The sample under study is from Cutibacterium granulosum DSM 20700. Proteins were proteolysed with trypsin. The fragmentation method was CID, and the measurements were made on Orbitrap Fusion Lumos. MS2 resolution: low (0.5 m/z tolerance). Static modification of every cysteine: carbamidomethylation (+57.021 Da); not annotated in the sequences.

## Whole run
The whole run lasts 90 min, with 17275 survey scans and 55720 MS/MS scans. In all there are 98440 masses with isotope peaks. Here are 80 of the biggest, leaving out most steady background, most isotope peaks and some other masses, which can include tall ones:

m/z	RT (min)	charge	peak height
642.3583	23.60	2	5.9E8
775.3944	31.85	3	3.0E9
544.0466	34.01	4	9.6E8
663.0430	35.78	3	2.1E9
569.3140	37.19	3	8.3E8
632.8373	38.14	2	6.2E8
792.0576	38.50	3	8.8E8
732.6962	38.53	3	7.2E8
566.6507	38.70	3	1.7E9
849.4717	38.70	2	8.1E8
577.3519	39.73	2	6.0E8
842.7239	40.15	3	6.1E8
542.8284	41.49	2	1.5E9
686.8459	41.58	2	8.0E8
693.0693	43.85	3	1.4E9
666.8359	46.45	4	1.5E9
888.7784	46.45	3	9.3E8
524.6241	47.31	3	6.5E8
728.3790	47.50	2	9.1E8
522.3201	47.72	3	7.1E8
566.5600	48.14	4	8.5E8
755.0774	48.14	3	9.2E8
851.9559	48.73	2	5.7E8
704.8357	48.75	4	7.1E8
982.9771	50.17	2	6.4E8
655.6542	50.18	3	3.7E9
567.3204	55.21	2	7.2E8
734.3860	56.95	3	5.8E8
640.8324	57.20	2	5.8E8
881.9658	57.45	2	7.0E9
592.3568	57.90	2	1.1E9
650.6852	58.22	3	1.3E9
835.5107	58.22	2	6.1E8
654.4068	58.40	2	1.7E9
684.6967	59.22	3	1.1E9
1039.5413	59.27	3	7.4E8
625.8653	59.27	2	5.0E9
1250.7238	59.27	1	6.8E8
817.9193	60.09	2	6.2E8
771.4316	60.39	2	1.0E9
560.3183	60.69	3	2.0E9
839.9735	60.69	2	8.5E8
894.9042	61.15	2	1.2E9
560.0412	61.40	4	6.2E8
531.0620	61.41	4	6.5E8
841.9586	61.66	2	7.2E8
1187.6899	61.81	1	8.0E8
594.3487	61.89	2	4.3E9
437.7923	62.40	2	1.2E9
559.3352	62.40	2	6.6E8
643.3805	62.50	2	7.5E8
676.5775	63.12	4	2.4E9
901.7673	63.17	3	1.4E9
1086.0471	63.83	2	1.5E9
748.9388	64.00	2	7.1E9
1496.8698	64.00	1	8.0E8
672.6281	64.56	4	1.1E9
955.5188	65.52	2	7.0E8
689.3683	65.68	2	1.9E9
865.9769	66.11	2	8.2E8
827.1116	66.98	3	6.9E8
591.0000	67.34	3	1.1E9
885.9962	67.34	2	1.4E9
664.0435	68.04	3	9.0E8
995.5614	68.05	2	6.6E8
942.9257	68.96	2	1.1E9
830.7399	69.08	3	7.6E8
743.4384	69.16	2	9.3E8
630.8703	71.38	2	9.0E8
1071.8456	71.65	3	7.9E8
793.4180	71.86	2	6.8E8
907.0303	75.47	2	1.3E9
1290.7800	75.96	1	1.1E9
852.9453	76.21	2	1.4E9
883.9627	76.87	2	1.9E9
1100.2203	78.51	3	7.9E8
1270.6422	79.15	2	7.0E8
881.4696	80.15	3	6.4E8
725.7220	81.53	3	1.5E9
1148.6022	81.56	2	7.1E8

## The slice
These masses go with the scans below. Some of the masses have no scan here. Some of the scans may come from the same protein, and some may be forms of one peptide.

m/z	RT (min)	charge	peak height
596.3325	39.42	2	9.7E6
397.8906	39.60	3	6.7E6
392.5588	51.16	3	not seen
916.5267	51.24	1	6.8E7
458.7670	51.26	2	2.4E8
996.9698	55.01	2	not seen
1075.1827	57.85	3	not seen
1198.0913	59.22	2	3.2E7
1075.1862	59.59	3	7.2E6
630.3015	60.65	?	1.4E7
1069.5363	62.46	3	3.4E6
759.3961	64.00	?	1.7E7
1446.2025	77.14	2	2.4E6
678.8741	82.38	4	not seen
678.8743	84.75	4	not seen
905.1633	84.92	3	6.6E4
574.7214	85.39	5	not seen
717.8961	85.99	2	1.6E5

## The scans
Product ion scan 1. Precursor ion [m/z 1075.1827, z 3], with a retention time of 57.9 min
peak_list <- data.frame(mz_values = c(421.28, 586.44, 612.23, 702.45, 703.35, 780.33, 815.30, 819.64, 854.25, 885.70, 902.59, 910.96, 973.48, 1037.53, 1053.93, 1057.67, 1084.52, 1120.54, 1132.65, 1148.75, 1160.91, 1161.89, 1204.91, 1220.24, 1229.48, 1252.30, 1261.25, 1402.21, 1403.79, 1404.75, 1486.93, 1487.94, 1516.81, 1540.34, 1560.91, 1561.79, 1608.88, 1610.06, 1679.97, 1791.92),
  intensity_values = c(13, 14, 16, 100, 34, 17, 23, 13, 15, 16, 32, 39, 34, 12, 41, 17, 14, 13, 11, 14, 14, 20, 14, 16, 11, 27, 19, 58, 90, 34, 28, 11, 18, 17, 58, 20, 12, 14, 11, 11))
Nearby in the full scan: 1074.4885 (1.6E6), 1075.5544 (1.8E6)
Peptide call: HLGLPDSVTVCHDIAGM(+15.99)GN(+0.98)TSAASIPIAMDR (40%); HLGLPDSVTVCHDIAGM(+15.99)GNTSAASIPIAMDR at M+1 (10%); another sequence or form (50%)
Fragment annotation for the first candidate: y6+ (702.45); y7+ (815.30); y8+ (902.59); y9+ (973.48); y16+ (1608.88); y17+ (1679.97); b8+ (819.64); b23++ (1161.89); b24++ (1204.91); a13+ (1403.79); y3+ or b4+ (421.28); y27++ or b28++ (1402.21); y6+ isotope (703.35); y16+ isotope (1610.06)

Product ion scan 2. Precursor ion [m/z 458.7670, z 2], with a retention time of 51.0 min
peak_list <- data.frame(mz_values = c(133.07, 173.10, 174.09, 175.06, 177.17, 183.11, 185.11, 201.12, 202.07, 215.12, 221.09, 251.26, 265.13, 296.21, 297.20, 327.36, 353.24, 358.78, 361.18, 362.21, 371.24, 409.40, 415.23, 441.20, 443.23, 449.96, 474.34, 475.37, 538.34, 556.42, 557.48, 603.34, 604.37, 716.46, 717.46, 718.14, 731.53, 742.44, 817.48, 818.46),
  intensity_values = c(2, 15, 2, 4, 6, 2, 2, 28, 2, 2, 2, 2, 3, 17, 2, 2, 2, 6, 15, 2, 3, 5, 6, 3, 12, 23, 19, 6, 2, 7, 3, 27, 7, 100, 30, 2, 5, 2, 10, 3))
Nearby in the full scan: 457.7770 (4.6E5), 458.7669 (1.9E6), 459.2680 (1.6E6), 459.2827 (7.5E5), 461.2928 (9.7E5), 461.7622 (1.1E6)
Peptide call: VTLEIWR (99%)
Fragment annotation: y1+ (175.06); y2+ (361.18); y3+ (474.34); y4+ (603.34); y5+ (716.46); y5++ (358.78); y6+ (817.48); y6++ (409.40); b2+ (201.12); b4+ (443.23); b5+ (556.42); b6+ (742.44); b2-H2O+ (183.11); b3-H2O+ (296.21); b5-H2O+ (538.34); a2+ (173.10); a4+ (415.23); p-H2O++ (449.96); y2+ isotope (362.21); y3+ isotope (475.37); b5+ isotope (557.48); y4+ isotope (604.37); y5+ isotope (717.46); y6+ isotope (818.46)

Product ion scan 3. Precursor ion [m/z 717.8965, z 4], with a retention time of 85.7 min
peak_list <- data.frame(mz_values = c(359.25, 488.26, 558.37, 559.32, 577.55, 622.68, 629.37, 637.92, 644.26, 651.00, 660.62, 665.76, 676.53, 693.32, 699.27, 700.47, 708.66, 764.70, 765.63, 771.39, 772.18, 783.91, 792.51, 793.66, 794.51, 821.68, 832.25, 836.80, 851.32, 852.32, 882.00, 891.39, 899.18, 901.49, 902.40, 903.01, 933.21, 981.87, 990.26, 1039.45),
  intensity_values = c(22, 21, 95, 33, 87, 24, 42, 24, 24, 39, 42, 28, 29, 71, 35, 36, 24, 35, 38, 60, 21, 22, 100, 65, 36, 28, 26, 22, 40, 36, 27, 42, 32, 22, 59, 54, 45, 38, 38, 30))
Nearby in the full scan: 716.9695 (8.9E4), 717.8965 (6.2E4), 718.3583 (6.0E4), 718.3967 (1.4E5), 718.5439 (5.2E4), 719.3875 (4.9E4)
Peptide call: RRGDAHSGDLALIIGFGAGLVYAGQVVR (90%)
Fragment annotation: y5+ (558.37); y6+ (629.37); y7+ (792.51); y8+ (891.39); y18++ (902.40); b6+ (693.32); b19++ (933.21); b19+++ (622.68); b21++ (1039.45); y5+ isotope (559.32); y7+ isotope (793.66)

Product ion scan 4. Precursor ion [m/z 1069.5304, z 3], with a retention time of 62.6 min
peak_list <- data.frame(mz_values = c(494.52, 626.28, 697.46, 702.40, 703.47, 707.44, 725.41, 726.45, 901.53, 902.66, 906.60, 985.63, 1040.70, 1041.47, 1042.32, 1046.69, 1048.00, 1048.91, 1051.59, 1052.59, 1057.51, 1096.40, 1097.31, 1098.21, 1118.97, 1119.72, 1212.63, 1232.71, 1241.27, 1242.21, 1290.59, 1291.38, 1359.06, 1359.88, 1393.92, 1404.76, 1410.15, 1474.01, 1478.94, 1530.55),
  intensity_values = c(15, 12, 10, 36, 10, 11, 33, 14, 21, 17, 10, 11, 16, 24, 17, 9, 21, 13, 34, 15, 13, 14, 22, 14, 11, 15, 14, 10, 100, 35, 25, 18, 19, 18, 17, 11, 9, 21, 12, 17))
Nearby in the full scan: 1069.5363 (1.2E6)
Peptide call: HLGLPDSVTVCHDIAGMGNTSAASIPIAMDR (60%); another sequence or form (40%)
Fragment annotation: y6+ (702.40); y12+ (1232.71); y29++ (1478.94); b28++ or y27++ (1393.92); y6+ isotope (703.47)

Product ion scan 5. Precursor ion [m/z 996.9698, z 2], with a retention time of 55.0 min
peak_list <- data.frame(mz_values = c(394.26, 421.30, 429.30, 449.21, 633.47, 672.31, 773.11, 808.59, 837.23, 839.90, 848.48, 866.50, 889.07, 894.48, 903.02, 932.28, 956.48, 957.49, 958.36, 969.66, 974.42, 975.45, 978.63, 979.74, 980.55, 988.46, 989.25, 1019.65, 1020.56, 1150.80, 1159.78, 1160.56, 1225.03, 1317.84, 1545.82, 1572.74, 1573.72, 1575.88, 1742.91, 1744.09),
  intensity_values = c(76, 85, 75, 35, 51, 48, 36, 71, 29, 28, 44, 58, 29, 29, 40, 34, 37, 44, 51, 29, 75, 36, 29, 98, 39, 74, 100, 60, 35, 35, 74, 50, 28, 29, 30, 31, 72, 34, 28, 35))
Peptide call: HLGLPDSVTVCHDIAGMGN (90%)
Fragment annotation: y5+ (449.21); y9+ (974.42); y15+ (1572.74); y17+ (1742.91); b4+ (421.30); b6+ (633.47); b10+ (1019.65); b14++ (773.11); b15++ (808.59); b16++ (837.23); p-H2O++ (988.46); y9+ isotope (975.45); b10+ isotope (1020.56); y17+ isotope (1744.09)

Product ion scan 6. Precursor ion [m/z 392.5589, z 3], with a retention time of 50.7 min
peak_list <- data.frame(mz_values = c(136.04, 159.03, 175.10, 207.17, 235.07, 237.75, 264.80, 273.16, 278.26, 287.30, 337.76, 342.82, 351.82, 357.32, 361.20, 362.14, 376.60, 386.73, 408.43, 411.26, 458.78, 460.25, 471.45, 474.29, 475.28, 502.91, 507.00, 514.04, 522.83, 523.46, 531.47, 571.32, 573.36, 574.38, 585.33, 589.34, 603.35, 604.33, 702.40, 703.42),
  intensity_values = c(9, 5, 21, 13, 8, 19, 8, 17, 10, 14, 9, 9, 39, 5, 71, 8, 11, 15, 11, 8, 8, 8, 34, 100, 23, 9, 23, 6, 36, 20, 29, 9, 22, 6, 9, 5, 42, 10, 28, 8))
Relative to scan 2, the neutral mass is about 259.14 Da heavier. The peaks in common include that scan's y1+, y2+, y3+ and y4+. Shifted by that mass: scan 2's b2+ to 460.25 (b4+ here), b4+ to 702.40 (b6+ here).
Peptide call: MKVTLEIWR (99%)
Fragment annotation: y1+ (175.10); y2+ (361.20); y3+ (474.29); y3++ (237.75); y4+ (603.35); y7++ (458.78); y8++ (522.83); b4+ (460.25); b5+ (573.36); b5++ (287.30); b6+ (702.40); b6++ (351.82); b7++ (408.43); y4-H2O+ (585.33); y8-H2O++ (514.04); b5-H2O++ (278.26); b6-H2O++ (342.82); p-H2O+++ (386.73); imm W (159.03); y2+ isotope (362.14); y3+ isotope (475.28); b5+ isotope (574.38); y4+ isotope (604.33); b6+ isotope (703.42)

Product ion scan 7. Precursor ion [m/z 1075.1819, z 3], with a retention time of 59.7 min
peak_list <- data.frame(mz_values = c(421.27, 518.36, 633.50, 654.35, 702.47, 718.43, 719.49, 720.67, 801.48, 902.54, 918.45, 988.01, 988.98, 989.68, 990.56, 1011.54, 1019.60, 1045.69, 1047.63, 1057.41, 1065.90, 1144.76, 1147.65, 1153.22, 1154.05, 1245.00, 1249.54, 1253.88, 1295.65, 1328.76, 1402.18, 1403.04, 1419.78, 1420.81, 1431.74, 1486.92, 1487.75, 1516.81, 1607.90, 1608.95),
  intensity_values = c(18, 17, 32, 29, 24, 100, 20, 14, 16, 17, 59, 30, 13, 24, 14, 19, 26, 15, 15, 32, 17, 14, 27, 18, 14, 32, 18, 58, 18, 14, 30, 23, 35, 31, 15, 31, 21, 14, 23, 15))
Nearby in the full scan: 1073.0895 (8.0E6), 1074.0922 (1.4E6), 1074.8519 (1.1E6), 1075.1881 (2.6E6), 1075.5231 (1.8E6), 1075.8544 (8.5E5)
Peptide call: HLGLPDSVTVCHDIAGMGN(+0.98)TSAASIPIAM(+15.99)DR (45%); HLGLPDSVTVCHDIAGMGNTSAASIPIAM(+15.99)DR at M+1 (25%); another sequence or form (30%)
Fragment annotation for the first candidate: y6+ (718.43); y8+ (918.45); y9+ (989.68); y11+ (1147.65); y27++ (1402.18); y29++ (1486.92); b4+ (421.27); b5+ (518.36); b6+ (633.50); b10+ (1019.60); b13+ (1431.74); b25++ (1253.88); b7-H2O+ (702.47); b8-H2O+ (801.48); b23-H2O++ (1144.76); b17++ or b9-H2O+ (902.54); y6+ isotope (719.49); y9+ isotope (990.56)

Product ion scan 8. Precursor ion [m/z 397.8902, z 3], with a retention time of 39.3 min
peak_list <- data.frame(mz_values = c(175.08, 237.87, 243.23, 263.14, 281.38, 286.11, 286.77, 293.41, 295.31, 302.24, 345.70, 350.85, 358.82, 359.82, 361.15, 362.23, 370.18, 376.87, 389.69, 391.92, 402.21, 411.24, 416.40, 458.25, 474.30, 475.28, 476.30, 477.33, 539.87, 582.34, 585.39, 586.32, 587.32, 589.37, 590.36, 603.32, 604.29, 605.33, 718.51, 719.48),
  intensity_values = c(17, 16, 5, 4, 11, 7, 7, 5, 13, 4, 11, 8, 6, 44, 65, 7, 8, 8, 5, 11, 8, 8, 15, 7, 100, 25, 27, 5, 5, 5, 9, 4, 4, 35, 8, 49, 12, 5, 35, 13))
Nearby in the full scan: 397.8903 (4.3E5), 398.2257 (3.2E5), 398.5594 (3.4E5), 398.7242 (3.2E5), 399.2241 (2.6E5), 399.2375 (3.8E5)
Against scan 6, this peptide measures about 15.99 Da heavier. Shared peaks include that scan's y1+, y2+, y3+, y3++ and y4+. Shifted by that mass, divided by the ion's charge: that scan's b4+ to 476.30, b5+ to 589.37, b5++ to 295.31, b6+ to 718.51, b6++ to 359.82.
Peptide call: M(+15.99)KVTLEIWR (99%)
Fragment annotation: y1+ (175.08); y2+ (361.15); y3+ (474.30); y3++ (237.87); y4+ (603.32); y4++ (302.24); y5++ (358.82); b4+ (476.30); b5+ (589.37); b5++ (295.31); b6+ (718.51); b6++ (359.82); b7++ (416.40); b4-H2O+ (458.25); b6-H2O++ (350.85); p-H2O+++ (391.92); y2+ isotope (362.23); y3+ isotope (475.28); b4+ isotope (477.33); b5+ isotope (590.36); y4+ isotope (604.29); b6+ isotope (719.48)

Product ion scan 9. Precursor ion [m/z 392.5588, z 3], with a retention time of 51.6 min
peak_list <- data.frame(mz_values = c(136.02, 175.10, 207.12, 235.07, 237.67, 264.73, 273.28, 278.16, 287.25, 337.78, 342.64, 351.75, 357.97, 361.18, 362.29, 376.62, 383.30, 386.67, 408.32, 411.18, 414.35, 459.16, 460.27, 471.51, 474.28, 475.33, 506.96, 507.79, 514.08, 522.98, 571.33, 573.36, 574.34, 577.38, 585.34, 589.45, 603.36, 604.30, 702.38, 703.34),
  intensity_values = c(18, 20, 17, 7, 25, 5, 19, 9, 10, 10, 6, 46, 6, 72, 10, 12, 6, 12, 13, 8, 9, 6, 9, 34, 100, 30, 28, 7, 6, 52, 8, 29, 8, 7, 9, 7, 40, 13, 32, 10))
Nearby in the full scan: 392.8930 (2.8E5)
The same precursor as scan 6. Shared peaks include scan 6's b6++, b7++, y1+, y2+, y3+, y3++, y4+ and y8++.
Peptide call: MKVTLEIWR (99%)
Fragment annotation: y1+ (175.10); y2+ (361.18); y3+ (474.28); y3++ (237.67); y4+ (603.36); y8++ (522.98); b4+ (460.27); b5+ (573.36); b5++ (287.25); b6+ (702.38); b6++ (351.75); b7++ (408.32); y4-H2O+ (585.34); b5-H2O++ (278.16); p-H2O+++ (386.67); y2+ isotope (362.29); y3+ isotope (475.33); b5+ isotope (574.34); y4+ isotope (604.30); b6+ isotope (703.34)

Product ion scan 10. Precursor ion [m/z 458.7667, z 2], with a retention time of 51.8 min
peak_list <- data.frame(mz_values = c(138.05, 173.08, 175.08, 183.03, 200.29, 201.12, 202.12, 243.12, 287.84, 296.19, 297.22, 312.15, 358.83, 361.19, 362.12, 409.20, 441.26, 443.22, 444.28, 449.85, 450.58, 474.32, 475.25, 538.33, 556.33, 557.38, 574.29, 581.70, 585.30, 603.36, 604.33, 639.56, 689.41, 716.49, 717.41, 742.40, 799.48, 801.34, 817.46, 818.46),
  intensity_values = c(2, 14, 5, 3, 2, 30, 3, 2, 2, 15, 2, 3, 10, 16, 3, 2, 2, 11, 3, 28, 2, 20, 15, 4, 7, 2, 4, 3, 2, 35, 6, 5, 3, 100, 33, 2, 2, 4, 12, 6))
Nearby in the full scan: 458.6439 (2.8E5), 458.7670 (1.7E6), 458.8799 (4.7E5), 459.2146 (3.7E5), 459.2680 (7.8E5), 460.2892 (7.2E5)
Same precursor as scan 2. Shared peaks include that scan's b6+, y1+, y2+, y3+, y4+, y5+, y5++ and y6+.
Peptide call: VTLEIWR (99%)
Fragment annotation: y1+ (175.08); y2+ (361.19); y3+ (474.32); y4+ (603.36); y5+ (716.49); y5++ (358.83); y6+ (817.46); b2+ (201.12); b4+ (443.22); b5+ (556.33); b6+ (742.40); y4-H2O+ (585.30); y6-H2O+ (799.48); b2-H2O+ (183.03); b3-H2O+ (296.19); b5-H2O+ (538.33); a2+ (173.08); p-H2O++ (449.85); y2+ isotope (362.12); b4+ isotope (444.28); b5+ isotope (557.38); y4+ isotope (604.33); y5+ isotope (717.41); y6+ isotope (818.46)

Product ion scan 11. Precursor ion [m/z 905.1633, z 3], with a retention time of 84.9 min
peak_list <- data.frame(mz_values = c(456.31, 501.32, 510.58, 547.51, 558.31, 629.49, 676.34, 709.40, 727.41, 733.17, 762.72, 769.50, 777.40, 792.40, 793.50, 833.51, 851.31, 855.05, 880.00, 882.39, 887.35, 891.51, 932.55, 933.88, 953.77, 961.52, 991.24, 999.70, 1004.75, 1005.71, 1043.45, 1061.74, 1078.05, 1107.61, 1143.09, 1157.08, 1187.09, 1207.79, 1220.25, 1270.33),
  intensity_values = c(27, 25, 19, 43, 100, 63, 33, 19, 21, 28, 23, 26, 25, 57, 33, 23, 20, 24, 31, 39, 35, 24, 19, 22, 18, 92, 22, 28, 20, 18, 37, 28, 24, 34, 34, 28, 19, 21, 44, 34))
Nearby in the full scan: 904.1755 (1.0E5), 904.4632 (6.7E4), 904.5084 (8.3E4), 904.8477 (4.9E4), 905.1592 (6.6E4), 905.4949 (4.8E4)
Peptide call: RGDAHSGDLALIIGFGAGLVYAGQVVR at M+1 (90%)
Fragment annotation: y4+ (501.32); y5+ (558.31); y6+ (629.49); y7+ (792.40); y8+ (891.51); y10+ (1061.74); y23++ (1157.08); b11++ (547.51); b15++ (762.72); b18++ (855.05); b20++ (961.52); b22++ (1078.05); b25++ (1220.25); y7+ isotope (793.50)

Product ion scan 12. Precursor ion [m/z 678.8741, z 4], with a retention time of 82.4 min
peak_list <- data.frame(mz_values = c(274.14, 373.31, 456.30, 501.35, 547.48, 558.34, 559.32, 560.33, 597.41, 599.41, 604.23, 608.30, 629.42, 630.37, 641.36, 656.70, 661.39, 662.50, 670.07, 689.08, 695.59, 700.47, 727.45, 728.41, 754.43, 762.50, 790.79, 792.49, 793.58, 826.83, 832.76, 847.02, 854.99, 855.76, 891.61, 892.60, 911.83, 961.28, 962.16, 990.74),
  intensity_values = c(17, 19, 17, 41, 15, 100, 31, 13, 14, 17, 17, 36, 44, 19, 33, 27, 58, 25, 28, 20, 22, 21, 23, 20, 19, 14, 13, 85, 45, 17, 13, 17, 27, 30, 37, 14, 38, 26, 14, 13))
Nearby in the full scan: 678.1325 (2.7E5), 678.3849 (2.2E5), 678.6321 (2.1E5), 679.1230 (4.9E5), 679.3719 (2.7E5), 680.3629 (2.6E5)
Compared with scan 3, the neutral mass is about 156.09 Da lighter. Shared peaks include that scan's y5+, y6+, y7+ and y8+. Moved by the same mass, divided by the ion's charge: scan 3's b19++ to 854.99 (b18++ here), b21++ to 961.28 (b20++ here).
Peptide call: RGDAHSGDLALIIGFGAGLVYAGQVVR (99%)
Fragment annotation: y2+ (274.14); y3+ (373.31); y4+ (501.35); y5+ (558.34); y6+ (629.42); y7+ (792.49); y8+ (891.61); b11++ (547.48); b14++ (689.08); b15++ (762.50); b17++ (826.83); b18++ (854.99); b19++ (911.83); b19+++ (608.30); b20++ (961.28); b20+++ (641.36); b21+++ (695.59); y5+ isotope (559.32); y6+ isotope (630.37); y7+ isotope (793.58); y8+ isotope (892.60)

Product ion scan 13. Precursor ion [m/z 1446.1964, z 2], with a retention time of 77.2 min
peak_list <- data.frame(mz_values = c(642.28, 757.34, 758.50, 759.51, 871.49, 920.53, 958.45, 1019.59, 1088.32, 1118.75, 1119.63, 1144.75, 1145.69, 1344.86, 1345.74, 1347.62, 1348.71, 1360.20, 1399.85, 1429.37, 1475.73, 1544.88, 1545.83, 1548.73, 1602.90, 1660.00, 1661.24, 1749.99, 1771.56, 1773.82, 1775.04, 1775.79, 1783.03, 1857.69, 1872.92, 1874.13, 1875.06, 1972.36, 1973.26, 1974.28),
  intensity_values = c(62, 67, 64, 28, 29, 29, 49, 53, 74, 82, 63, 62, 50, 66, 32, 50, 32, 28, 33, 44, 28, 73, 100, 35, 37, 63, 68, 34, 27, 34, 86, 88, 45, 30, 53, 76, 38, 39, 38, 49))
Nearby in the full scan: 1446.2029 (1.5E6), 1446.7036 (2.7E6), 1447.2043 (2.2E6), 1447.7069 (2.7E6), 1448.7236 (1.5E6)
Peptide call: ATGHFQN(+0.98)YVVNDAEAEWSILELLDR (80%); ATGHFQ(+0.98)NYVVNDAEAEWSILELLDR (15%)
Fragment annotation for the first candidate: y7+ (871.49); y8+ (958.45); y9+ (1144.75); y11+ (1344.86); y13+ (1544.88); y14+ (1660.00); y15+ (1773.82); y16+ (1872.92); y17+ (1972.36); y23++ (1360.20); b6+ (642.28); b7+ (757.34); b8+ (920.53); b9+ (1019.59); b10+ (1118.75); b12+ (1347.62); b10+ isotope (1119.63); y9+ isotope (1145.69); y11+ isotope (1345.74); b12+ isotope (1348.71); y17+ isotope (1973.26)

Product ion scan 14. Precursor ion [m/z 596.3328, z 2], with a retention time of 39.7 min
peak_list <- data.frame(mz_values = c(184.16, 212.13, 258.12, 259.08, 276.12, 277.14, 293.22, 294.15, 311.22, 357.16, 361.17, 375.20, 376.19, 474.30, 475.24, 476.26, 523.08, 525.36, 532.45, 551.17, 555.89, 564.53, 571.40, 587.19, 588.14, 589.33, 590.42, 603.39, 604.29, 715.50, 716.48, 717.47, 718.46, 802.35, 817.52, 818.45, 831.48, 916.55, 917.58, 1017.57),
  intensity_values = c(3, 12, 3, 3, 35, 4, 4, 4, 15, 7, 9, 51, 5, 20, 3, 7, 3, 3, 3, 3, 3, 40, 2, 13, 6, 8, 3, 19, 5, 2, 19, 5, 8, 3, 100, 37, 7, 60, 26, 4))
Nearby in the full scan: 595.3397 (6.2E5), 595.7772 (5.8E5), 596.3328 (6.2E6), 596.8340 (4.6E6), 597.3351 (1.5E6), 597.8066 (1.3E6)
The same neutral mass as scan 8, at another charge and at about the same time. Recurring here: scan 8's b4+, b5+, b6+, y2+, y3+ and y4+.
Peptide call: M(+15.99)KVTLEIWR (99%)
Fragment annotation: y2+ (361.17); y3+ (474.30); y4+ (603.39); y5+ (716.48); y6+ (817.52); y7+ (916.55); b2+ (276.12); b3+ (375.20); b4+ (476.26); b5+ (589.33); b6+ (718.46); b7+ (831.48); b8+ (1017.57); y4-H2O++ (293.22); b2-H2O+ (258.12); b3-H2O+ (357.16); b5-H2O+ (571.40); p-H2O++ (587.19); b3+ isotope (376.19); y3+ isotope (475.24); b5+ isotope (590.42); y4+ isotope (604.29); y5+ isotope (717.47); y6+ isotope (818.45); y7+ isotope (917.58)

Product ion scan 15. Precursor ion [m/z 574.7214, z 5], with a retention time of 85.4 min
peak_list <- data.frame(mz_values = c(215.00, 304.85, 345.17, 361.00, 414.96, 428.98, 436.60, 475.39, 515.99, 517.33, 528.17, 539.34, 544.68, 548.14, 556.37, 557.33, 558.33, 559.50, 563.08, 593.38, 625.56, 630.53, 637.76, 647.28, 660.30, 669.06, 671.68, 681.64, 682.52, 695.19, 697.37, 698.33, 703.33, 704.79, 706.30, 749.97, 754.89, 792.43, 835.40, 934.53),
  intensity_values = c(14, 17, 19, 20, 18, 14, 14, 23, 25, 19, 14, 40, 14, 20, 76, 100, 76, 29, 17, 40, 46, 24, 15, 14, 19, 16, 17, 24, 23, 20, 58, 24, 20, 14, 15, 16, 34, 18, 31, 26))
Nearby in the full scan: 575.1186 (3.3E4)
Peptide call: RRGDAHSGDLALIIGFGAGLVYAGQVVR at M+1 (80%); another sequence or form (20%)
Fragment annotation: y7+ (792.43); y13++ (669.06); y14++ (697.37); b5+ (556.37); b12++ (625.56); b5-NH3+ (539.34)

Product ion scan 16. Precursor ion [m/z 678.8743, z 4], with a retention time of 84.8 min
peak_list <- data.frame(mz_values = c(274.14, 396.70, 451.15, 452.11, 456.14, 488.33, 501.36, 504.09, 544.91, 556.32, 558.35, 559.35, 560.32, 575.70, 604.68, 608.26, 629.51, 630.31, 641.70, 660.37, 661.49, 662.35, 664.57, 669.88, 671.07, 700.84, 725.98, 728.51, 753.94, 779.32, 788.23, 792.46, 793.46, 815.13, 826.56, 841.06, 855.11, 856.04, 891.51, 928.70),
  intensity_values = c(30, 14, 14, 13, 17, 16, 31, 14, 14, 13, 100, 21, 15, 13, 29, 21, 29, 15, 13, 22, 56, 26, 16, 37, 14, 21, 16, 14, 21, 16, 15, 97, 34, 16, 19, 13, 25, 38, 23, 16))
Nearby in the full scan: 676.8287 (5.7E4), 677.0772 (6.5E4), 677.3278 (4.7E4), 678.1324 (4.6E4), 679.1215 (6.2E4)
The same precursor as scan 12, but 2 min later. Recurring here: that scan's b17++, b18++, y2+, y4+, y5+, y6+, y7+ and y8+.
Peptide call: RGDAHSGDLALIIGFGAGLVYAGQVVR (90%)
Fragment annotation: y2+ (274.14); y4+ (501.36); y5+ (558.35); y6+ (629.51); y7+ (792.46); y7++ (396.70); y8+ (891.51); b13++ (660.37); b17++ (826.56); b18++ (855.11); b8-NH3+ (779.32); y5+ isotope (559.35); y6+ isotope (630.31); y7+ isotope (793.46)

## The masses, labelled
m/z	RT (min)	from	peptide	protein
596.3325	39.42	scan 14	M(+15.99)KVTLEIWR	Succinate dehydrogenase (U1GJZ2)
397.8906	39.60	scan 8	M(+15.99)KVTLEIWR	Succinate dehydrogenase (U1GJZ2)
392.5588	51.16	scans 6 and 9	MKVTLEIWR	Succinate dehydrogenase (U1GJZ2)
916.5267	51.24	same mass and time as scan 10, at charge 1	VTLEIWR	Succinate dehydrogenase (U1GJZ2)
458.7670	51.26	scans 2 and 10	VTLEIWR	Succinate dehydrogenase (U1GJZ2)
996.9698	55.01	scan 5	HLGLPDSVTVCHDIAGMGN	3-oxoacyl-[acyl-carrier-protein] synthase 3 (U1FFC8)
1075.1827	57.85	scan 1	HLGLPDSVTVCHDIAGM(+15.99)GN(+0.98)TSAASIPIAMDR (only a guess)	3-oxoacyl-[acyl-carrier-protein] synthase 3 (U1FFC8), if the peptide is right
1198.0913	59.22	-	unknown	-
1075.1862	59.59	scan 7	HLGLPDSVTVCHDIAGMGN(+0.98)TSAASIPIAM(+15.99)DR (only a guess)	3-oxoacyl-[acyl-carrier-protein] synthase 3 (U1FFC8), if the peptide is right
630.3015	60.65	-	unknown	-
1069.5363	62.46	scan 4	HLGLPDSVTVCHDIAGMGNTSAASIPIAMDR (uncertain)	3-oxoacyl-[acyl-carrier-protein] synthase 3 (U1FFC8), if the peptide is right
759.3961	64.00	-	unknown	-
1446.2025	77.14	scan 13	ATGHFQN(+0.98)YVVNDAEAEWSILELLDR (site uncertain)	Succinate dehydrogenase (U1GJZ2)
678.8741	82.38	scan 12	RGDAHSGDLALIIGFGAGLVYAGQVVR	3-oxoacyl-[acyl-carrier-protein] synthase 3 (U1FFC8)
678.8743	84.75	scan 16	RGDAHSGDLALIIGFGAGLVYAGQVVR	3-oxoacyl-[acyl-carrier-protein] synthase 3 (U1FFC8)
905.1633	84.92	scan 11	RGDAHSGDLALIIGFGAGLVYAGQVVR at M+1	3-oxoacyl-[acyl-carrier-protein] synthase 3 (U1FFC8)
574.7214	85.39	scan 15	RRGDAHSGDLALIIGFGAGLVYAGQVVR at M+1 (uncertain)	3-oxoacyl-[acyl-carrier-protein] synthase 3 (U1FFC8), if the peptide is right
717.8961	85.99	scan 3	RRGDAHSGDLALIIGFGAGLVYAGQVVR	3-oxoacyl-[acyl-carrier-protein] synthase 3 (U1FFC8)

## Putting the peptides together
- Scans 2, 6, 8, 9, 10, 13 and 14: 3 peptides of Succinate dehydrogenase (H641_00502, U1GJZ2). These scans cover residues 1-9 and 15-39 of its 251 residues.
- Scans 3, 5, 11, 12 and 16: 3 peptides of 3-oxoacyl-[acyl-carrier-protein] synthase 3 (H641_00814, U1FFC8). These scans cover residues 272-290 and 305-332 of its 334 residues. Scans 1, 4, 7 and 15 may belong here too.